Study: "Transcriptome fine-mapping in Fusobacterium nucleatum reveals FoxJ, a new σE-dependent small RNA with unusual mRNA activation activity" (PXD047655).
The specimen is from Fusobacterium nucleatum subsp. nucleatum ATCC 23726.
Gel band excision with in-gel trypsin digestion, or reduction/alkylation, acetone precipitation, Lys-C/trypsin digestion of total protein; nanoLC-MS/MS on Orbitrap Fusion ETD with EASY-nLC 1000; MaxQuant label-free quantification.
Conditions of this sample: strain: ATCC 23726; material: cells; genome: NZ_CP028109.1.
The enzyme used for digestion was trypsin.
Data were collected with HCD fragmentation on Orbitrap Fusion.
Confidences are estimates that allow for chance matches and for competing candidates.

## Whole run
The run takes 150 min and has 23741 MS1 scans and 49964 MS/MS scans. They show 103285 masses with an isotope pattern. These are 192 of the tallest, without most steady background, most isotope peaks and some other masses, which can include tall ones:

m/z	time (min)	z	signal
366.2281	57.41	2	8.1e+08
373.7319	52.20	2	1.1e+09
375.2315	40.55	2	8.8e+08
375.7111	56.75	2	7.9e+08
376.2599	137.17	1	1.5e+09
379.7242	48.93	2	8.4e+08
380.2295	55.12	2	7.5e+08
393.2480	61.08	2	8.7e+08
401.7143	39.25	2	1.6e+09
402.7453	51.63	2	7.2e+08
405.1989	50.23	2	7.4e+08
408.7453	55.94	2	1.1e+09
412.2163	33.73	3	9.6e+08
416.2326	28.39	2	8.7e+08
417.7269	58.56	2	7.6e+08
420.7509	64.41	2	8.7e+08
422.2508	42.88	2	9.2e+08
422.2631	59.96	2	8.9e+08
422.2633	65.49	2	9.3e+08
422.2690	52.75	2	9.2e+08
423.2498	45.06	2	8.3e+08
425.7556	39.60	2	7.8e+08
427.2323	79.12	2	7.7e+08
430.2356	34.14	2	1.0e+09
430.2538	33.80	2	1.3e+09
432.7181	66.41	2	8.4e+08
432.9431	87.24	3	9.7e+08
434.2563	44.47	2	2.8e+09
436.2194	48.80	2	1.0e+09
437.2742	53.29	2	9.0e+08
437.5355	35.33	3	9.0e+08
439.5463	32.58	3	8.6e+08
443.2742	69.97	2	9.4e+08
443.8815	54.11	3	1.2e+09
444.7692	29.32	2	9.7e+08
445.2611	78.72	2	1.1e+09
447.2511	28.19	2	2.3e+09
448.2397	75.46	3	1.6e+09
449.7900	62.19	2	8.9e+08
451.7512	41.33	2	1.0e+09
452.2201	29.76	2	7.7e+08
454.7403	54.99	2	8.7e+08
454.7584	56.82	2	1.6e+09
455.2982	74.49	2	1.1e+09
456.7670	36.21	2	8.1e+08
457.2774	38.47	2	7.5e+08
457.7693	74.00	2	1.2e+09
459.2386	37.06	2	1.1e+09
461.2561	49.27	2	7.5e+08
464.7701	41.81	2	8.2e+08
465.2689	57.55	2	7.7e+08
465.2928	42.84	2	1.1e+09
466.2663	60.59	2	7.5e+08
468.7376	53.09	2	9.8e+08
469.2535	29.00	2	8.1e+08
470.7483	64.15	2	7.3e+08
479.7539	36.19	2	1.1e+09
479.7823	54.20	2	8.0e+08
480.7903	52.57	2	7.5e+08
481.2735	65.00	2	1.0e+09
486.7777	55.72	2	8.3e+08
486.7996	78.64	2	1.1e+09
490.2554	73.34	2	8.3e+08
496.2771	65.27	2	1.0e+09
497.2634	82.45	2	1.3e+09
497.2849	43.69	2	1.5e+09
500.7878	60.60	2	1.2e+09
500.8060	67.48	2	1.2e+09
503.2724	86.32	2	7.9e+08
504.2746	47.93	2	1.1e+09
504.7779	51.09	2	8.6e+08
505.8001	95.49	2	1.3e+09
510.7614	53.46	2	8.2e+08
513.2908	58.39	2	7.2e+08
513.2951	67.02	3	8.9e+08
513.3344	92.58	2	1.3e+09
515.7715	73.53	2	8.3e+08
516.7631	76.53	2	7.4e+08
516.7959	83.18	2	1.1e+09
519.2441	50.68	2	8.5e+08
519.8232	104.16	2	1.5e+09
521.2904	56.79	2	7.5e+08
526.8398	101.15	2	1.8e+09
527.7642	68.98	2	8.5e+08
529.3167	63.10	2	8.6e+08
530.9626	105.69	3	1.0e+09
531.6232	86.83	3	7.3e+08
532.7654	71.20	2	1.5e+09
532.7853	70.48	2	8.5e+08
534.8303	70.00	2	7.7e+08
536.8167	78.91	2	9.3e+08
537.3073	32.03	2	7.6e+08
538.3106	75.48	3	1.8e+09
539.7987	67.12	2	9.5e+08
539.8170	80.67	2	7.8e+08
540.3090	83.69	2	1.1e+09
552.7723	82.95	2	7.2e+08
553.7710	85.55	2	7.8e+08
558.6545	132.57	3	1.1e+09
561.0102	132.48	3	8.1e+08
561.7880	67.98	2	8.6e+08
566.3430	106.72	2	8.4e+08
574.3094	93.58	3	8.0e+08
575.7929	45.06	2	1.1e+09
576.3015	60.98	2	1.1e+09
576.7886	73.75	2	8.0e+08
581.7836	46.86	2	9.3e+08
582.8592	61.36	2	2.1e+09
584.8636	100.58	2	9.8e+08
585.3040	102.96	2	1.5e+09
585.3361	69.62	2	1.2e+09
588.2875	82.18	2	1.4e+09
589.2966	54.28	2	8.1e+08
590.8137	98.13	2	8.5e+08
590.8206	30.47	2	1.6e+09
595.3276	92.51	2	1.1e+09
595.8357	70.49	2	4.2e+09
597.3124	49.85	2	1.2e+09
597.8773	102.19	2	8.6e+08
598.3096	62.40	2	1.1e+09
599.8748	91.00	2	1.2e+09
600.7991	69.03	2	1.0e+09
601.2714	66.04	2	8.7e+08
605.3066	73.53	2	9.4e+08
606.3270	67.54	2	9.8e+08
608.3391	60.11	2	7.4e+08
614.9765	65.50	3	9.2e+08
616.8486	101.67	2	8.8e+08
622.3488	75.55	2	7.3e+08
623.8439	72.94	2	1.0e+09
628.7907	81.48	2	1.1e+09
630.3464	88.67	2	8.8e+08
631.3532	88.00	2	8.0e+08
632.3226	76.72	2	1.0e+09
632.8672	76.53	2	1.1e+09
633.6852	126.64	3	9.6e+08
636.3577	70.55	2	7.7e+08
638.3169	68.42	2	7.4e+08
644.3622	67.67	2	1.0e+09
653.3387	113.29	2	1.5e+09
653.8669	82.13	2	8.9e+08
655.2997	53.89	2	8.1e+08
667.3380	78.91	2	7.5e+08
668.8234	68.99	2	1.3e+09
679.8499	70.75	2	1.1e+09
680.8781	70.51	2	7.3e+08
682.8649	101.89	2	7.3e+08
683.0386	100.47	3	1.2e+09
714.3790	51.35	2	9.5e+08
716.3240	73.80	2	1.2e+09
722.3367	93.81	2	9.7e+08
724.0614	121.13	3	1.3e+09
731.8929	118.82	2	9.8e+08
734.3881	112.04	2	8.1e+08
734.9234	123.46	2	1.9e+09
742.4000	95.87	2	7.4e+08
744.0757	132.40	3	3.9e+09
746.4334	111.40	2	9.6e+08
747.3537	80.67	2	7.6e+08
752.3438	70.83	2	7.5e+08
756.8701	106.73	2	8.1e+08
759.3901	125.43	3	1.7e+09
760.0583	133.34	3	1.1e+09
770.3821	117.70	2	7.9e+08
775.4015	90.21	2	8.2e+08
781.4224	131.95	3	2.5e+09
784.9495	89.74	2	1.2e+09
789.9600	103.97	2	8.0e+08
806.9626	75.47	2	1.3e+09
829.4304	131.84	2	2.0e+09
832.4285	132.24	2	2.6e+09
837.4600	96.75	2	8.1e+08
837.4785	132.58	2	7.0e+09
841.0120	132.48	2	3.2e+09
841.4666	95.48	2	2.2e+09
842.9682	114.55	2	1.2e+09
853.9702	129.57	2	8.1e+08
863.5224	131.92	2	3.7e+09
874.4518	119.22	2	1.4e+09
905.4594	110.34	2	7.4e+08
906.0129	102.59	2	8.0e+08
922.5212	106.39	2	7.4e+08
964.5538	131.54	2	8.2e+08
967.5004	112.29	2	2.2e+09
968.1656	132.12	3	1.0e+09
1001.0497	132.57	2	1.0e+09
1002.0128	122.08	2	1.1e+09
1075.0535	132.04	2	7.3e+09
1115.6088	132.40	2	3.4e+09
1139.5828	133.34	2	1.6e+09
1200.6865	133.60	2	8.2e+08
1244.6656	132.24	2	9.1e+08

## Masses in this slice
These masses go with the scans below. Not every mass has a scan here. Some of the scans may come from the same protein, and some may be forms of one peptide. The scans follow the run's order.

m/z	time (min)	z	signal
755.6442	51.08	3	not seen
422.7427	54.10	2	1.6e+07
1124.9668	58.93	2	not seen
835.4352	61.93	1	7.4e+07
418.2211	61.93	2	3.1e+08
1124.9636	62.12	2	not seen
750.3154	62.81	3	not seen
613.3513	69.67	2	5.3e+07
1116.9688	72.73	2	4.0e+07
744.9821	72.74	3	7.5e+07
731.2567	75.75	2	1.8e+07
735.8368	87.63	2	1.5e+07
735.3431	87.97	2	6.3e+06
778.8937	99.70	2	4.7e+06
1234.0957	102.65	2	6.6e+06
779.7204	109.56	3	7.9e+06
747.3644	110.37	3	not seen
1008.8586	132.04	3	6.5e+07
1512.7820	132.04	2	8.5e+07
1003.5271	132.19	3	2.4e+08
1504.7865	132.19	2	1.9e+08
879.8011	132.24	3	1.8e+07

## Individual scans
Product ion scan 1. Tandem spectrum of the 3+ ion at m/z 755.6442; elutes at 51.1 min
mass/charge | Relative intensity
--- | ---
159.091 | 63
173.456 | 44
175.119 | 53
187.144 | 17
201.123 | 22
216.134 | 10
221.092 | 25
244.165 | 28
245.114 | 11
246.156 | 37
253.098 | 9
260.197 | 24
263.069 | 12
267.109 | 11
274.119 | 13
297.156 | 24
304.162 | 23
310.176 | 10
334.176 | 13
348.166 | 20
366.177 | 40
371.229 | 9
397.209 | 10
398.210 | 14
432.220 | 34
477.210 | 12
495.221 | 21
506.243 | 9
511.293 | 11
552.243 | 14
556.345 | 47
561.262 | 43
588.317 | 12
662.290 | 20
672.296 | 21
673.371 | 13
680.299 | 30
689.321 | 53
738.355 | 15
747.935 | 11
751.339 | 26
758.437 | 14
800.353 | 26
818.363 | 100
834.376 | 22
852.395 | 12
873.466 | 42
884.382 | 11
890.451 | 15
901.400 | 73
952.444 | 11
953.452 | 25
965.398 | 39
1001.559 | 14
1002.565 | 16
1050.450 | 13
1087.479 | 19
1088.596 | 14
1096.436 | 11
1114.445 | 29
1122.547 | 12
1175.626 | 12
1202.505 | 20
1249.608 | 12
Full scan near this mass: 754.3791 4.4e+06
Proposed peptide: EVHEGQATM[Oxidation]DWM[Oxidation]EQEQER
Conf.: 99%
From: Elongation factor G (fusA, Q8R602)
Matched peaks:
  159.091 imm(W)
  175.119 y1
  201.123 a2
  263.069 int. M[Oxidation]D
  267.109 int. HE
  304.162 y2
  348.166 b3-H2O
  366.177 b3
  432.220 y3
  477.210 b4-H2O
  495.221 b4
  552.243 b5
  561.262 y4
  662.290 b6-H2O
  672.296 y5-NH3
  680.299 b6
  689.321 y5
  751.339 b7
  800.353 y6-H2O
  818.363 y6
  834.376 b8-H2O
  901.400 y7-CH4SO
  965.398 y7
  1050.450 b10-CH4SO
  1087.479 y8-CH4SO
  1096.436 b10-H2O
  1114.445 b10
  1202.505 y9-CH4SO

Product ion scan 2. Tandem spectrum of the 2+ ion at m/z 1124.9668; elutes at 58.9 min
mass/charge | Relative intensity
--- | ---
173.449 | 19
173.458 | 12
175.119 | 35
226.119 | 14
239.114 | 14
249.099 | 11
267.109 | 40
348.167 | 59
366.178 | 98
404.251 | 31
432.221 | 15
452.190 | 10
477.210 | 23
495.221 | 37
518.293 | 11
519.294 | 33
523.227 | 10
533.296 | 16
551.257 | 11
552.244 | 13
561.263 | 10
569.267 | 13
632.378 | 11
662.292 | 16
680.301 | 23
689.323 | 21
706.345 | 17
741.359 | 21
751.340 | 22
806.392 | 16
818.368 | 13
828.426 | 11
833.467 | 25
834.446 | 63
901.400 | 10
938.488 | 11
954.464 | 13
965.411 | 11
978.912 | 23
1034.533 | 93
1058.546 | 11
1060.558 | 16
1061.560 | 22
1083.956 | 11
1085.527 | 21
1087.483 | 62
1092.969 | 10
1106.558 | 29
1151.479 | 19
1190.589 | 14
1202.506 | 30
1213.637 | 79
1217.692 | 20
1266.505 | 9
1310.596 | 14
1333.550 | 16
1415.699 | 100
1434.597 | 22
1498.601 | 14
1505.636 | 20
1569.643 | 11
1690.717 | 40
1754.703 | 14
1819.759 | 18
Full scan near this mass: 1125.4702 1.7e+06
Compared with scan 1, the neutral mass is about 15.99 Da lighter. The peaks in common include scan 1's b6, b7, y1, y3, y4, y5, y6 and y7.
Proposed peptide: EVHEGQATMDWM[Oxidation]EQEQER
Conf.: 98%
From: Elongation factor G (fusA, Q8R602)
Matched peaks:
  175.119 y1
  348.167 b3-H2O
  366.178 b3
  432.221 y3
  452.190 int. HEGQ
  477.210 b4-H2O
  495.221 b4
  552.244 b5
  561.263 y4
  662.292 b6-H2O
  680.301 b6
  689.323 y5
  751.340 b7
  818.368 y6
  901.400 y7-CH4SO
  965.411 y7
  1087.483 y8-CH4SO
  1092.969 precursor-CH4SO(2+)
  1151.479 y8
  1202.506 y9-CH4SO
  1266.505 y9
  1333.550 y10-CH4SO
  1434.597 y11-CH4SO
  1498.601 y11
  1505.636 y12-CH4SO
  1569.643 y12
  1690.717 y14-CH4SO
  1754.703 y14
  1819.759 y15-CH4SO

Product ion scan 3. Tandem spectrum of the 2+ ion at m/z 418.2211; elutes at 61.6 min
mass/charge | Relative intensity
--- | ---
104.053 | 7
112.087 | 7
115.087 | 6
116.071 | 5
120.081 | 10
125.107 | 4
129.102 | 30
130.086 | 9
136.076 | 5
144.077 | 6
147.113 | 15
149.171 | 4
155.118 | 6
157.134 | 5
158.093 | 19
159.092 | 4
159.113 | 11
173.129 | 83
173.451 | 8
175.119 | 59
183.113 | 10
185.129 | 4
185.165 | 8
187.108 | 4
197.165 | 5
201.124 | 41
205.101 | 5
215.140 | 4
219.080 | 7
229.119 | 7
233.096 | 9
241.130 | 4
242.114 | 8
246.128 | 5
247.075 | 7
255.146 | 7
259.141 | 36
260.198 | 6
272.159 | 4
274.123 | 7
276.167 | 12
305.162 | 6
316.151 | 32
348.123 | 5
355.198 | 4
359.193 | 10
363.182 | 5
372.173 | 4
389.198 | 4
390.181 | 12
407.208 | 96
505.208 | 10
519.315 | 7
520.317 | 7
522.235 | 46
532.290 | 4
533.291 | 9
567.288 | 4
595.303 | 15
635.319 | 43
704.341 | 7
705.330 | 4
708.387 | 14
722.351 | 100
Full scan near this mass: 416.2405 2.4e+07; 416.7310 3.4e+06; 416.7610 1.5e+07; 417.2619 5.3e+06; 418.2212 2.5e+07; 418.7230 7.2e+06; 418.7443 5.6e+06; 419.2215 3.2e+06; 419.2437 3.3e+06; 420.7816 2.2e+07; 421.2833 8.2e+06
Proposed peptide: ISLDMTR
Conf.: 99%
From: Elongation factor G (fusA, Q8R602)
Matched peaks:
  104.053 imm(M)
  112.087 imm(R-NH3)
  158.093 y1-NH3
  173.129 a2
  175.119 y1
  183.113 b2-H2O
  201.124 b2
  205.101 int. MT-CO
  219.080 int. DM-CO
  229.119 int. LD
  233.096 int. MT
  247.075 int. DM
  259.141 y2-NH3
  276.167 y2
  316.151 int. SLD
  348.123 int. DMT
  389.198 y3-H2O
  390.181 y3-NH3
  407.208 y3
  505.208 y4-NH3
  522.235 y4
  635.319 y5
  704.341 y6-H2O
  705.330 y6-NH3
  722.351 y6

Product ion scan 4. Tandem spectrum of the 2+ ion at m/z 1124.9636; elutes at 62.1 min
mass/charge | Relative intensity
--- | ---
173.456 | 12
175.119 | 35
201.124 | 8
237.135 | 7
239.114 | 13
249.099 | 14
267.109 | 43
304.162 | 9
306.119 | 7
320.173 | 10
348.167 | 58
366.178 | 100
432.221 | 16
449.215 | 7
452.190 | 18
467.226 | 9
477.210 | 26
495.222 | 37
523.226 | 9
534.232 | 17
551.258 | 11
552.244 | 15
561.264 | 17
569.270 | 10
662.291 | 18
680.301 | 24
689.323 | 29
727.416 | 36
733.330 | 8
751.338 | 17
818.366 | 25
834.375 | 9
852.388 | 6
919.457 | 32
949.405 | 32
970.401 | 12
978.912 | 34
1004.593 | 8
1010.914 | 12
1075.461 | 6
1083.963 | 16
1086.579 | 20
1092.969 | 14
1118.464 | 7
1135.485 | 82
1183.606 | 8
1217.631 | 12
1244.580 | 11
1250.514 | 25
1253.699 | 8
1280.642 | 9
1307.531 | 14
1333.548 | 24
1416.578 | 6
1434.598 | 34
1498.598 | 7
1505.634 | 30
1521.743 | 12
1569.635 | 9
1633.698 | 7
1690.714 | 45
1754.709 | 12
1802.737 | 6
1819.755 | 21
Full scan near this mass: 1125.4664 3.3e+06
Same precursor as scan 2, but 3 min later. A modification may sit on another residue here, which would move the fragments between the two sites. Recurring here: that scan's y1, y3, y4, y5, y6, y11, y12 and y14.
Proposed peptide: EVHEGQATM[Oxidation]DWMEQEQER
Conf.: 99%
From: Elongation factor G (fusA, Q8R602)
Matched peaks:
  175.119 y1
  201.124 a2
  237.135 int. VH
  239.114 int. HE-CO
  249.099 int. HE-H2O
  267.109 int. HE
  304.162 y2
  348.167 b3-H2O
  366.178 b3
  432.221 y3
  452.190 int. HEGQ
  467.226 a4
  477.210 b4-H2O
  495.222 b4
  534.232 b5-H2O
  552.244 b5
  561.264 y4
  662.291 b6-H2O
  680.301 b6
  689.323 y5
  733.330 b7-H2O
  751.338 b7
  818.366 y6
  834.375 b8-H2O
  852.388 b8
  949.405 y7
  978.912 y16-CH4SO(2+)
  1010.914 y16(2+)
  1092.969 precursor-CH4SO(2+)
  1118.464 y8-NH3
  1135.485 y8
  1250.514 y9
  1333.548 y10-CH4SO
  1434.598 y11-CH4SO
  1498.598 y11
  1505.634 y12-CH4SO
  1569.635 y12
  1633.698 y13-CH4SO
  1690.714 y14-CH4SO
  1754.709 y14
  1819.755 y15-CH4SO

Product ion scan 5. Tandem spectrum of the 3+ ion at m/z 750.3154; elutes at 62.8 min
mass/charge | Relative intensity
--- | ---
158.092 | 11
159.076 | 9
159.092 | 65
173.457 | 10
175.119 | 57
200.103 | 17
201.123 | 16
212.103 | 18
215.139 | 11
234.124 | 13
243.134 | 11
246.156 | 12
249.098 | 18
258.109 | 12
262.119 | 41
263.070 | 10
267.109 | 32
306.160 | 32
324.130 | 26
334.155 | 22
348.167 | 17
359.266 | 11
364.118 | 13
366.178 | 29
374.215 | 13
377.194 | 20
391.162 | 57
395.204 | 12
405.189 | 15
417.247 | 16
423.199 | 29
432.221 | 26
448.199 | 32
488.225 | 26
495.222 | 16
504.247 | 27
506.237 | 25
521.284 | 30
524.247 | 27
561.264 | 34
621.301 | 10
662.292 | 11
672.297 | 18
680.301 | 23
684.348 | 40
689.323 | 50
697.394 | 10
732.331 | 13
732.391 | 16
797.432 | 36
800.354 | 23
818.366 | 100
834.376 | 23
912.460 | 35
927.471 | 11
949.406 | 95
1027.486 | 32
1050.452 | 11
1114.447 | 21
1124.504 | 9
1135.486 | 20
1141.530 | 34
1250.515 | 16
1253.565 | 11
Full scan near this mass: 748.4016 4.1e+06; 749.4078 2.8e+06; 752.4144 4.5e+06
Same neutral mass as scan 2, in a different charge state, but 4 min later. A modification may sit on another residue here, which would move the fragments between the two sites. Recurring here: that scan's b3, b4, b6, y1, y3, y4, y5 and y6.
Proposed peptide: EVHEGQATM[Oxidation]DWMEQEQER
Conf.: 98%
From: Elongation factor G (fusA, Q8R602)
Matched peaks:
  158.092 y1-NH3
  159.092 imm(W)
  175.119 y1
  200.103 int. QA
  201.123 a2
  249.098 int. HE-H2O
  258.109 int. EQ
  263.070 int. M[Oxidation]D
  267.109 int. HE
  324.130 int. HEG
  348.167 b3-H2O
  364.118 int. TM[Oxidation]D
  366.178 b3
  423.199 int. VHEG
  432.221 y3
  495.222 b4
  561.264 y4
  662.292 b6-H2O
  672.297 y5-NH3
  680.301 b6
  689.323 y5
  800.354 y6-H2O
  818.366 y6
  834.376 b8-H2O
  949.406 y7
  1050.452 b10-CH4SO
  1114.447 b10
  1135.486 y8
  1250.515 y9
Likely interfering peptide: GTAQNDDIYFQAR [z=2] - b2 159.076, y2 246.156, y3 374.215, y4 521.284, y5 684.348, y6 797.432, y7 912.460, y8 1027.486, y9 1141.530

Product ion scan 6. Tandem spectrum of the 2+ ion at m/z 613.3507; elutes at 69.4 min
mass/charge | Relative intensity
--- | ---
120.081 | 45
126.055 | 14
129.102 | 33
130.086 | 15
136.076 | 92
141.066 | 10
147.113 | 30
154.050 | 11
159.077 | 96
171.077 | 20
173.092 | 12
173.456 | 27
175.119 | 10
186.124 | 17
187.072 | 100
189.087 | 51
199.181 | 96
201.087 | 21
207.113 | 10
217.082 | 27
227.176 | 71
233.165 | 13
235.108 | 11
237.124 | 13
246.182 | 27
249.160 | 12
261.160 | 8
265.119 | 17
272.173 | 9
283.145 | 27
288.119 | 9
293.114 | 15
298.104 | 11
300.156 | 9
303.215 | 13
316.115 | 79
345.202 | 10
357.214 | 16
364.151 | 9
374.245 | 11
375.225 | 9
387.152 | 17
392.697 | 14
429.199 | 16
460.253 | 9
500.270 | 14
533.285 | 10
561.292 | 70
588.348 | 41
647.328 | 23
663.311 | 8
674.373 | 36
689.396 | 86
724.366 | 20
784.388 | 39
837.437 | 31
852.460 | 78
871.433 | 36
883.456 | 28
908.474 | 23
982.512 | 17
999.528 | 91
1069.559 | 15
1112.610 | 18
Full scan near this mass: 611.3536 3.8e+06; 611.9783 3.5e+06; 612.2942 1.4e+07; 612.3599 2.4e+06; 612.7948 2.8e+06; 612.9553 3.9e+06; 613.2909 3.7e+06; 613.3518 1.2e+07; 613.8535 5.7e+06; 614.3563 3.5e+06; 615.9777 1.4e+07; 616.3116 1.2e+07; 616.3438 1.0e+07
Proposed peptide: ILFYTGVERK
Conf.: 99%
From: Elongation factor G (fusA, Q8R602)
Matched peaks:
  120.081 imm(F)
  129.102 y1-H2O
  130.086 y1-NH3
  136.076 imm(Y)
  147.113 y1
  199.181 a2
  227.176 b2
  303.215 y2
  345.202 y6(2+)
  374.245 b3
  500.270 y8(2+)
  588.348 y5
  689.396 y6
  852.460 y7
  999.528 y8
  1112.610 y9

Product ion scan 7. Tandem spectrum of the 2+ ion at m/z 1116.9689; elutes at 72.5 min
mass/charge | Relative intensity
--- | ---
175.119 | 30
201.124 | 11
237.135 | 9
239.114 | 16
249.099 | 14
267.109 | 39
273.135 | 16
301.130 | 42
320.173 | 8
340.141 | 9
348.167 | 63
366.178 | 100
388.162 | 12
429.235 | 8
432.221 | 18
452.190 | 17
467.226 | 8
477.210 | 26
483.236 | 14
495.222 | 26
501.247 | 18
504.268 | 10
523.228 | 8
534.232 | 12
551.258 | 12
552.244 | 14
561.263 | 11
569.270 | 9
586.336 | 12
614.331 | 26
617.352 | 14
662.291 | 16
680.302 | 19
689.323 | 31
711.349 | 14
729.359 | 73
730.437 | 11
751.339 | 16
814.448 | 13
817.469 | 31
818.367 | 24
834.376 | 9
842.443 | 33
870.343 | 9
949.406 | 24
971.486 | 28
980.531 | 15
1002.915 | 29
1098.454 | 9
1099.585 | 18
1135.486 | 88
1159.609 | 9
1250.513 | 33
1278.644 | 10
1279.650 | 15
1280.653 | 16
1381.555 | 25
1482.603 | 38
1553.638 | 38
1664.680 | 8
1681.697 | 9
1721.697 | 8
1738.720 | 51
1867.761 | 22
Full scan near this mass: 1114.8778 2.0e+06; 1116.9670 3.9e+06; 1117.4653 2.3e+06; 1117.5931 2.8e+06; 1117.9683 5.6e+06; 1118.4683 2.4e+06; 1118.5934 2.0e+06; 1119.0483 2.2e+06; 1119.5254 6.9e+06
Against scan 4, the neutral mass is about 15.99 Da lighter. Shared peaks include that scan's y1, y3, y4, y5, y6, y7, y8 and y9. Shifted by that mass, divided by the ion's charge: scan 4's y11 to 1482.603, y12 to 1553.638, y14 to 1738.720, y16(2+) to 1002.915.
Proposed peptide: EVHEGQATMDWMEQEQER
Conf.: 99%
From: Elongation factor G (fusA, Q8R602)
Matched peaks:
  175.119 y1
  201.124 a2
  237.135 int. VH
  239.114 int. HE-CO
  249.099 int. HE-H2O
  267.109 int. HE
  348.167 b3-H2O
  366.178 b3
  432.221 y3
  452.190 int. HEGQ
  467.226 a4
  477.210 b4-H2O
  495.222 b4
  534.232 b5-H2O
  552.244 b5
  561.263 y4
  662.291 b6-H2O
  680.302 b6
  689.323 y5
  751.339 b7
  818.367 y6
  834.376 b8-H2O
  949.406 y7
  1002.915 y16(2+)
  1098.454 b10
  1135.486 y8
  1250.513 y9
  1381.555 y10
  1482.603 y11
  1553.638 y12
  1664.680 y13-NH3
  1681.697 y13
  1721.697 y14-NH3
  1738.720 y14
  1867.761 y15

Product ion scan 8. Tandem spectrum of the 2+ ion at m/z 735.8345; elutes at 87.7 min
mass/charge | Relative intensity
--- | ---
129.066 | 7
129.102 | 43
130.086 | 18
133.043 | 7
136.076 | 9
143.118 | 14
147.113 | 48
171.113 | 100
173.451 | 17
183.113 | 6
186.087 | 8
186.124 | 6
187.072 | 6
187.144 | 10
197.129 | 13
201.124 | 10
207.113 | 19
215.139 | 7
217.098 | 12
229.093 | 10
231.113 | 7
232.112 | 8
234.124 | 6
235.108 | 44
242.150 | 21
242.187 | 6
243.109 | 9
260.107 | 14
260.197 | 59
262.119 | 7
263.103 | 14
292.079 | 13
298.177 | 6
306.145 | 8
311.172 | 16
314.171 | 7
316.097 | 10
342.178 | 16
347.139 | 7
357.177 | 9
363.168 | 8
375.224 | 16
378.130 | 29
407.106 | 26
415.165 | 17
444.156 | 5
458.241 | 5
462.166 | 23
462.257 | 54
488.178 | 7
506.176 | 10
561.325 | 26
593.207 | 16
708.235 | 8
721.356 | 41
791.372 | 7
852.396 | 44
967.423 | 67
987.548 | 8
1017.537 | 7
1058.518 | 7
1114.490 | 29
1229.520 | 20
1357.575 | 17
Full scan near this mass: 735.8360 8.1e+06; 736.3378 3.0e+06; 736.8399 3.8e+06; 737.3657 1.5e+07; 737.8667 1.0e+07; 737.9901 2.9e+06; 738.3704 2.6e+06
Proposed peptide: IGAN[Deamidated]FDMC[Carbamidomethyl]VSDIK
Conf.: 99%
From: Elongation factor G (fusA, Q8R602)
Matched peaks:
  129.066 int. GA
  129.102 y1-H2O
  130.086 y1-NH3
  133.043 imm(C(cam))
  143.118 a2
  147.113 y1
  171.113 b2
  187.072 int. AN[Deamidated]
  232.112 int. C[Carbamidomethyl]V-CO
  235.108 int. N[Deamidated]F-CO
  242.150 b3
  242.187 y2-H2O
  260.107 int. C[Carbamidomethyl]V
  260.197 y2
  263.103 int. N[Deamidated]F
  292.079 int. MC[Carbamidomethyl]
  347.139 int. C[Carbamidomethyl]VS
  357.177 b4
  375.224 y3
  378.130 int. N[Deamidated]FD
  407.106 int. DMC[Carbamidomethyl]
  462.166 int. C[Carbamidomethyl]VSD
  462.257 y4
  506.176 int. DMC[Carbamidomethyl]V
  561.325 y5
  721.356 y6
  852.396 y7
  967.423 y8
  1114.490 y9
  1229.520 y10
  1357.575 y12

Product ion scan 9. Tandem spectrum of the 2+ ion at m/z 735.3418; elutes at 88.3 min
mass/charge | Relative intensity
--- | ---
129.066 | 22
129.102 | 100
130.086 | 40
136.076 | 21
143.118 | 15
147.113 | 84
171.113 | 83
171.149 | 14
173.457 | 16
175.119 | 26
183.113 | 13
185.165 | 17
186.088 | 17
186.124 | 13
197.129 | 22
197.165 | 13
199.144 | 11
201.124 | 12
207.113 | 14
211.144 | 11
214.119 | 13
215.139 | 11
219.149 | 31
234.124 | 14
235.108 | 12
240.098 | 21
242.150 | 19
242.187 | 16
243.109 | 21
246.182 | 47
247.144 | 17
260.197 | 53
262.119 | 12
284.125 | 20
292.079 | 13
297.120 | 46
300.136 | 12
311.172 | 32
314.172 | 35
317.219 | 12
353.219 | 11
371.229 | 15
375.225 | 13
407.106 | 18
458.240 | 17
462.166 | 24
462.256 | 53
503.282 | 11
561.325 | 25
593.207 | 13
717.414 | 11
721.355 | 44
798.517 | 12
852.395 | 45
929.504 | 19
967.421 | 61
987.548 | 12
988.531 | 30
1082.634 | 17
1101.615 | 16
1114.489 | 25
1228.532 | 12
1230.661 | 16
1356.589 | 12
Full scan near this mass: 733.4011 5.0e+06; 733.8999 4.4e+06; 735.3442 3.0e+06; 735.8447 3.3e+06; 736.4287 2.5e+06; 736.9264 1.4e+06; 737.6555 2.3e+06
Against scan 8, the neutral mass is about 0.99 Da lighter. The peaks in common include scan 8's y2, y3, y4, y5, y6, y7, y8 and y9. Moved by the same mass: that scan's y10 to 1228.532, y12 to 1356.589.
Proposed peptide: IGANFDMC[Carbamidomethyl]VSDIK
Conf.: 99%
From: Elongation factor G (fusA, Q8R602)
Matched peaks:
  129.102 y1-H2O
  130.086 y1-NH3
  143.118 a2
  147.113 y1
  171.113 b2
  242.150 b3
  242.187 y2-H2O
  243.109 int. GAN
  260.197 y2
  375.225 y3
  407.106 int. DMC[Carbamidomethyl]
  462.166 int. C[Carbamidomethyl]VSD
  462.256 y4
  561.325 y5
  721.355 y6
  852.395 y7
  967.421 y8
  1114.489 y9
  1228.532 y10
  1356.589 y12

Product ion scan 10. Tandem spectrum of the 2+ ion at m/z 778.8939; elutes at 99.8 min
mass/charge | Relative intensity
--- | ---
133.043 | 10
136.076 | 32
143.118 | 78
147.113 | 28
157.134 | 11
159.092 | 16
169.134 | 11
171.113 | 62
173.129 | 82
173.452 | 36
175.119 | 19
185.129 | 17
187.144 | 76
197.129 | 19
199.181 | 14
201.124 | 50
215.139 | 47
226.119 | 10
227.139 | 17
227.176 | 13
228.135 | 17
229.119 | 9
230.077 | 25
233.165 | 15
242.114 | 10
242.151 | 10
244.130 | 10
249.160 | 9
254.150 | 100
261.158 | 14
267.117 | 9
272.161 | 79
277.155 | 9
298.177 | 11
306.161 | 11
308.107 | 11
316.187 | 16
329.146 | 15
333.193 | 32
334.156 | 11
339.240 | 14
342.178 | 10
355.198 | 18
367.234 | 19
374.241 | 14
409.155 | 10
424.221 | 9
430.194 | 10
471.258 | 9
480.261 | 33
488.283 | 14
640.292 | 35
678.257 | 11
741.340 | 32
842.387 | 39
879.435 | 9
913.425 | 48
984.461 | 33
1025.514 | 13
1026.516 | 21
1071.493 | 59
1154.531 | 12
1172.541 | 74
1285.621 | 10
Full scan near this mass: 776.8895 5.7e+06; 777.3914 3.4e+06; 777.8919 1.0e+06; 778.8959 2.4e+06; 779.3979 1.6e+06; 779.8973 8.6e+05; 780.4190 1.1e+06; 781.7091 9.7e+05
Proposed peptide: GITITSAATTC[Carbamidomethyl]FWK
Conf.: 99%
From: Elongation factor G (fusA, Q8R602)
Matched peaks:
  133.043 imm(C(cam))
  143.118 a2
  147.113 y1
  159.092 imm(W)
  171.113 b2
  187.144 int. IT-CO
  197.129 int. IT-H2O
  215.139 int. IT
  226.119 int. AAT-H2O
  244.130 int. AAT
  254.150 b3-H2O
  272.161 b3
  298.177 int. TIT-H2O
  306.161 int. FW-CO
  308.107 int. C[Carbamidomethyl]F
  316.187 int. TIT
  333.193 y2
  334.156 int. FW
  367.234 b4-H2O
  409.155 int. TC[Carbamidomethyl]F
  480.261 y3
  640.292 y4
  741.340 y5
  842.387 y6
  913.425 y7
  984.461 y8
  1071.493 y9
  1154.531 y10-H2O
  1172.541 y10
  1285.621 y11

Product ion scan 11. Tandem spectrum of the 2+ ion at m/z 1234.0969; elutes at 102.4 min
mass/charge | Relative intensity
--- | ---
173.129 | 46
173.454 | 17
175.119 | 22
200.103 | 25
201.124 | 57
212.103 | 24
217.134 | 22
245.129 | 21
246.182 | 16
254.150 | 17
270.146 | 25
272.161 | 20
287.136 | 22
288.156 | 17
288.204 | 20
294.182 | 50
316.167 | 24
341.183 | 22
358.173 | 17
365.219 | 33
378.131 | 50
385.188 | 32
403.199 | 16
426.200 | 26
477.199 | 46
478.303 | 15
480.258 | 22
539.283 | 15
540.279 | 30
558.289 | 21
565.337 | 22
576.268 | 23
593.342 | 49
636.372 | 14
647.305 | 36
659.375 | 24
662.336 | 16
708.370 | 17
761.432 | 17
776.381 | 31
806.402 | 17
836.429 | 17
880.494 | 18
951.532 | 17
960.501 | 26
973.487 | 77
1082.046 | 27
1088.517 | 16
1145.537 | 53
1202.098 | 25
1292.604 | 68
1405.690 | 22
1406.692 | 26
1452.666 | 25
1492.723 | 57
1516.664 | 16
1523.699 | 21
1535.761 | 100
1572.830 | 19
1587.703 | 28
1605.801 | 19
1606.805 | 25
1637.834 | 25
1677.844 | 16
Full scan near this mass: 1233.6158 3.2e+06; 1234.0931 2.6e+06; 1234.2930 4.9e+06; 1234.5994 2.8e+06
Proposed peptide: NPDVLIDREM[Oxidation]SDDAPFASLAFK
Conf.: 90%
From: a variant or close relative of Elongation factor G (fusA, Q8R602)
Matched peaks:
  212.103 b2
  294.182 y2
  365.219 y3
  426.200 b4
  478.303 y4
  539.283 b5
  565.337 y5
  636.372 y6
  880.494 y8
  951.532 y9
  1202.098 precursor-CH4SO(2+)
  1452.666 b13-CH4SO
  1516.664 b13
  1523.699 b14-CH4SO
  1587.703 b14

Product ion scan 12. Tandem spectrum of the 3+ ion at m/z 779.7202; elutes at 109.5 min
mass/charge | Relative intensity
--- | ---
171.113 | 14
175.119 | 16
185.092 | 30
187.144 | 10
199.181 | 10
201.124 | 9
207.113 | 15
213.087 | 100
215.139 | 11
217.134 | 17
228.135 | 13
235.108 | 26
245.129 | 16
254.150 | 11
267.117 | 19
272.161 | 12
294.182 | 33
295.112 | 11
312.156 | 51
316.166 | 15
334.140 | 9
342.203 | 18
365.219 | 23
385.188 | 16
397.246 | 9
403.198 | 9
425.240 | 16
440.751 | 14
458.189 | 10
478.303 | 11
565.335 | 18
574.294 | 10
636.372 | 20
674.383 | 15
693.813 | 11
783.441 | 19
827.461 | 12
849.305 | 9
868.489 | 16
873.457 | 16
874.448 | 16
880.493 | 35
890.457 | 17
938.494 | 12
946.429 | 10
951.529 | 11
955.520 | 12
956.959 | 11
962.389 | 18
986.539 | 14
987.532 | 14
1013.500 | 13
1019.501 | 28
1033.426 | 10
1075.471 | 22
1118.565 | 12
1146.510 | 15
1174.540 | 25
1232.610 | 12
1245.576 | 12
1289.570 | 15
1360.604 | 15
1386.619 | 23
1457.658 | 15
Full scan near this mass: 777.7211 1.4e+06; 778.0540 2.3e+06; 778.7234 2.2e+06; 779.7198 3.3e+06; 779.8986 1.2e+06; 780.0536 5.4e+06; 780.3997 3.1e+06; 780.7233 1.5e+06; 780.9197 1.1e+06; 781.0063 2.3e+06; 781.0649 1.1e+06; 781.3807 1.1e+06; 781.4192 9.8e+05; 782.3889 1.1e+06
Relative to scan 11, this peptide measures about 130.04 Da lighter. Recurring here: scan 11's y2, y3, y4, y5, y6, y8 and y9. Moved by the same mass: that scan's b13 to 1386.619 (b12 here), b14 to 1457.658 (b13 here).
Proposed peptide: PDVLIDREMSDDAPFASLAFK
Conf.: 99%
From: a variant or close relative of Elongation factor G (fusA, Q8R602)
Matched peaks:
  185.092 a2
  201.124 int. SL
  213.087 b2
  217.134 int. PF-CO
  245.129 int. PF
  254.150 int. ASL-H2O
  272.161 int. ASL
  294.182 y2
  312.156 b3
  316.166 int. APF
  342.203 int. LID
  365.219 y3
  397.246 a4
  403.198 int. PFAS
  425.240 b4
  440.751 y8(2+)
  478.303 y4
  565.335 y5
  636.372 y6
  693.813 b12(2+)
  783.441 y7
  880.493 y8
  938.494 b8
  951.529 y9
  956.959 y17(2+)
  1013.500 y18(2+)
  1386.619 b12
  1457.658 b13

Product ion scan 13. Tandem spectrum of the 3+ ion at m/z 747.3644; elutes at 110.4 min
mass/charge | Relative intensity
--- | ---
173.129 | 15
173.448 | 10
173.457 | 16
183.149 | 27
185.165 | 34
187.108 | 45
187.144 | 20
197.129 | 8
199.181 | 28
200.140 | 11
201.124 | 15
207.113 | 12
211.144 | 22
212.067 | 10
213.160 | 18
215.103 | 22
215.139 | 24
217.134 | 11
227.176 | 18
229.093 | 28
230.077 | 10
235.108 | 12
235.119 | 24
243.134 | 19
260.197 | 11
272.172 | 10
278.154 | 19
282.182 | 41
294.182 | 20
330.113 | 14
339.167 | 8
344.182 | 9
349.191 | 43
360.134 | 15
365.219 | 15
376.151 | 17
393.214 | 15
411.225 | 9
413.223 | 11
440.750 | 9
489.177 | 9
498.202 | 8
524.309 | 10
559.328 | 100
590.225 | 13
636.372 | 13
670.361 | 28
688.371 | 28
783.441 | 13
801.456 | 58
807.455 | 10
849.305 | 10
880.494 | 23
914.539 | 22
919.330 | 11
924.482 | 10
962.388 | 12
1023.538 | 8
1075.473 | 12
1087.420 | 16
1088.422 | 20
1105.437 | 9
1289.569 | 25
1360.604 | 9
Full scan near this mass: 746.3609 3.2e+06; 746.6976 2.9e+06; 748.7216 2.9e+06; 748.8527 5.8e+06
Compared with scan 12, the neutral mass is about 97.07 Da lighter. Recurring here: scan 12's y2, y3, y6, y7, y8 and y8(2+). Moved by the same mass: that scan's b12 to 1289.569 (b11 here), b13 to 1360.604 (b12 here).
Proposed peptide: DVLIDREMSDDAPFASLAFK
Conf.: 90%
From: a variant or close relative of Elongation factor G (fusA, Q8R602)
Matched peaks:
  187.108 a2
  215.103 b2
  294.182 y2
  365.219 y3
  440.750 y8(2+)
  636.372 y6
  783.441 y7
  880.494 y8
  1289.569 b11
  1360.604 b12

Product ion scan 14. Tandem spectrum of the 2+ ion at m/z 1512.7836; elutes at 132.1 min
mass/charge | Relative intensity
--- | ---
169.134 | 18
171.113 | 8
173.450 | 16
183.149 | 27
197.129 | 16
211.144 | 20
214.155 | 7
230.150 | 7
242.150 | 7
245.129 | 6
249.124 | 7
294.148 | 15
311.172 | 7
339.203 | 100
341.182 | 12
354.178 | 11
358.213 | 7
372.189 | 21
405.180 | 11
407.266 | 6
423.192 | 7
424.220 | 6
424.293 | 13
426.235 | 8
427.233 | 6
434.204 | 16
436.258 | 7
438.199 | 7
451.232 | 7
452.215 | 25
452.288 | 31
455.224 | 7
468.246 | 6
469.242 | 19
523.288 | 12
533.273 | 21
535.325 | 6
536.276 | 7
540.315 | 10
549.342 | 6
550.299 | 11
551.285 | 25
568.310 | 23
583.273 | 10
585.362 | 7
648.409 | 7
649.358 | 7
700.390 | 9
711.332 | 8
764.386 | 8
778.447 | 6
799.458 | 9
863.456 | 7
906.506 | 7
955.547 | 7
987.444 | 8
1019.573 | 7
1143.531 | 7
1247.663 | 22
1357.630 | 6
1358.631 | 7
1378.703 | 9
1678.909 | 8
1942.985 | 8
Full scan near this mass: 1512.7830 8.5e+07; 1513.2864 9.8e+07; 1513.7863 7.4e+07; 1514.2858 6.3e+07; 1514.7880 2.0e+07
Proposed peptide: LGSNPVPIQIPIGAEDQFEGVVDLIEM[Oxidation]K
Conf.: 90%
From: Elongation factor G (fusA, Q8R602)
Matched peaks:
  171.113 b2
  230.150 a3
  242.150 int. IGA
  294.148 y2
  311.172 int. NPV
  339.203 int. PIQ
  354.178 b4-H2O
  372.189 b4
  405.180 y3-H2O
  407.266 int. PVPI
  423.192 y3
  451.232 b5-H2O
  452.215 b5-NH3
  452.288 int. PIQI
  468.246 int. PIGAE
  469.242 b5
  535.325 int. PVPIQ
  536.276 y4
  540.315 a6
  549.342 int. PIQIP
  550.299 b6-H2O
  551.285 b6-NH3
  568.310 b6
  583.273 int. PIGAED
  585.362 y5-CH4SO
  648.409 int. PVPIQI
  649.358 y5
  700.390 y6-CH4SO
  764.386 y6
  778.447 b8
  799.458 y7-CH4SO
  863.456 y7
  906.506 b9
  955.547 y9-CH4SO

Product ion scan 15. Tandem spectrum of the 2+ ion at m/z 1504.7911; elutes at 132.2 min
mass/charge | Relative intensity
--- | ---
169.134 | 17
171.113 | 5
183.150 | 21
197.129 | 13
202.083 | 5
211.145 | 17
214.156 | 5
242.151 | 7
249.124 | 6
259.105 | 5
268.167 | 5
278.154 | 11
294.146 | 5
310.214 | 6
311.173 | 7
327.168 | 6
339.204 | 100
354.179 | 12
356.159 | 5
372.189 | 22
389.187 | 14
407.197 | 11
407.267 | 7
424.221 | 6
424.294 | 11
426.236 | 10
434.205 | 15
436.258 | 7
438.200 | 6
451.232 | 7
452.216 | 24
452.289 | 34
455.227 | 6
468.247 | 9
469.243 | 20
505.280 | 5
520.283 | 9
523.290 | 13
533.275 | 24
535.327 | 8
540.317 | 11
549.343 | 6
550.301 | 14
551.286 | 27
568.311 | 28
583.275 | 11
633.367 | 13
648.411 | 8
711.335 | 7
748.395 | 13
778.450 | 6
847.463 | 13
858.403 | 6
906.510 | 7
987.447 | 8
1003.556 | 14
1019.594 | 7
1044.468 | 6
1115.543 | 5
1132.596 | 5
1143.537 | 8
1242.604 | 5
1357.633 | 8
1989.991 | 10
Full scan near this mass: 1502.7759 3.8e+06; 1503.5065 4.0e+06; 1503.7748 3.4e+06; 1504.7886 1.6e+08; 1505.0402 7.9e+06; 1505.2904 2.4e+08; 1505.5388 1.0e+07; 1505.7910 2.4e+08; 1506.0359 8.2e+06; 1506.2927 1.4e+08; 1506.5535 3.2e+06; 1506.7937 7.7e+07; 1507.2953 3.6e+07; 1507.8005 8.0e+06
Relative to scan 14, the neutral mass is about 15.99 Da lighter. Recurring here: that scan's b2, b4, b5, b6, b8 and b9. Shifted by that mass: scan 14's y3 to 407.197, y4 to 520.283, y5 to 633.367, y6 to 748.395, y7 to 847.463.
Proposed peptide: LGSNPVPIQIPIGAEDQFEGVVDLIEMK
Conf.: 99%
From: Elongation factor G (fusA, Q8R602)
Matched peaks:
  171.113 b2
  242.151 int. IGA
  259.105 int. GSN
  268.167 int. PIG
  278.154 y2
  310.214 int. VPI
  311.173 int. NPV
  339.204 int. PIQ
  354.179 b4-H2O
  356.159 int. GSNP
  372.189 b4
  389.187 y3-H2O
  407.197 y3
  407.267 int. PVPI
  451.232 b5-H2O
  452.216 b5-NH3
  452.289 int. PIQI
  468.247 int. PIGAE
  469.243 b5
  520.283 y4
  535.327 int. PVPIQ
  540.317 a6
  549.343 int. PIQIP
  550.301 b6-H2O
  551.286 b6-NH3
  568.311 b6
  583.275 int. PIGAED
  633.367 y5
  648.411 int. PVPIQI
  748.395 y6
  778.450 b8
  847.463 y7
  906.510 b9
  1003.556 y9
  1019.594 b10
  1132.596 y10
  1989.991 y18

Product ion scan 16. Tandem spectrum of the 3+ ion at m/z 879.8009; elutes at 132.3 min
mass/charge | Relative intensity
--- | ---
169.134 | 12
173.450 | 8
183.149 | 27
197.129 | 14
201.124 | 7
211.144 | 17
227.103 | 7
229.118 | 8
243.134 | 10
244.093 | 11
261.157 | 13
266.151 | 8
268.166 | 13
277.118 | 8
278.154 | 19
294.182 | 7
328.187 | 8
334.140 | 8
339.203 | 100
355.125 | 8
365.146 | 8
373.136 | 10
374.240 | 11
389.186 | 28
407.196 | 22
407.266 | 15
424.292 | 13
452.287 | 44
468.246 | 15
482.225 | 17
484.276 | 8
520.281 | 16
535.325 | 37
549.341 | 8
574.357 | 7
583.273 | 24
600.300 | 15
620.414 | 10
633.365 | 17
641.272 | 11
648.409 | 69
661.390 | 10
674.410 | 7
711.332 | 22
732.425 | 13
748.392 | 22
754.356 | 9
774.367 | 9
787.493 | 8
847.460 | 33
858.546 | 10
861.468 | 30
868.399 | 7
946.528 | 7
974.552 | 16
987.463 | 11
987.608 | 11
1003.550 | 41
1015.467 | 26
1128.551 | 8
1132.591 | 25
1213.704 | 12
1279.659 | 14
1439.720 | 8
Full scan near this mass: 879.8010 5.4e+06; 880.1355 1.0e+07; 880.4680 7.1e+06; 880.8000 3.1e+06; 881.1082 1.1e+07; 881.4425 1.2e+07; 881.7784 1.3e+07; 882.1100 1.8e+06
Against scan 15, the neutral mass is about 371.19 Da lighter. The peaks in common include scan 15's y2, y3, y4, y5, y6, y7, y9 and y10. Shifted by that mass: that scan's b6 to 197.129 (b2 here), b8 to 407.266 (b4 here), b9 to 535.325 (b5 here), b10 to 648.409 (b6 here).
Proposed peptide: PVPIQIPIGAEDQFEGVVDLIEMK
Conf.: 99%
From: Elongation factor G (fusA, Q8R602)
Matched peaks:
  169.134 a2
  197.129 b2
  268.166 int. PIG
  278.154 y2
  294.182 b3
  328.187 int. VDL
  334.140 int. FEG
  339.203 int. PIQ
  355.125 int. EDQ-H2O
  373.136 int. EDQ
  389.186 y3-H2O
  407.196 y3
  407.266 b4
  452.287 int. PIQI
  468.246 int. PIGAE
  520.281 y4
  535.325 b5
  549.341 int. PIQIP
  583.273 int. PIGAED
  620.414 a6
  633.365 y5
  648.409 b6
  748.392 y6
  847.460 y7
  858.546 b8
  946.528 y8
  1003.550 y9
  1132.591 y10
  1279.659 y11

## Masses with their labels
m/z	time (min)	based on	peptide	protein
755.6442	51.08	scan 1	EVHEGQATM[Oxidation]DWM[Oxidation]EQEQER	fusA
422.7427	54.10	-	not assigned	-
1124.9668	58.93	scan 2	EVHEGQATMDWM[Oxidation]EQEQER	fusA
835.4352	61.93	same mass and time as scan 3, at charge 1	ISLDMTR	fusA
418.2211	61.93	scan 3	ISLDMTR	fusA
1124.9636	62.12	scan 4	EVHEGQATM[Oxidation]DWMEQEQER	fusA
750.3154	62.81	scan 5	EVHEGQATM[Oxidation]DWMEQEQER	fusA
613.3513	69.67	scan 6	ILFYTGVERK	fusA
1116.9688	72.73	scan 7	EVHEGQATMDWMEQEQER	fusA
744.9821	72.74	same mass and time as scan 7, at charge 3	EVHEGQATMDWMEQEQER	fusA
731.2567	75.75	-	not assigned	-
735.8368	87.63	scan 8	IGAN[Deamidated]FDMC[Carbamidomethyl]VSDIK	fusA
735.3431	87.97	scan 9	IGANFDMC[Carbamidomethyl]VSDIK	fusA
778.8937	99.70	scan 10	GITITSAATTC[Carbamidomethyl]FWK	fusA
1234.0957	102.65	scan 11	NPDVLIDREM[Oxidation]SDDAPFASLAFK	a variant or close relative of fusA
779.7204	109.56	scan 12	PDVLIDREMSDDAPFASLAFK	a variant or close relative of fusA
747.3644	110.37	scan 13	DVLIDREMSDDAPFASLAFK	a variant or close relative of fusA
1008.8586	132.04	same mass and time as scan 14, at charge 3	LGSNPVPIQIPIGAEDQFEGVVDLIEM[Oxidation]K	fusA
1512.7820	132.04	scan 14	LGSNPVPIQIPIGAEDQFEGVVDLIEM[Oxidation]K	fusA
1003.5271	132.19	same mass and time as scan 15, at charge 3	LGSNPVPIQIPIGAEDQFEGVVDLIEMK	fusA
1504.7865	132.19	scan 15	LGSNPVPIQIPIGAEDQFEGVVDLIEMK	fusA
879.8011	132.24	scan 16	PVPIQIPIGAEDQFEGVVDLIEMK	fusA

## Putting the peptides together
- Scans 1, 2, 3, 4, 5, 6, 7, 8, 9, 10, 11, 12, 13, 14, 15 and 16: 10 peptides of Elongation factor G (fusA, Q8R602) or of its close relatives.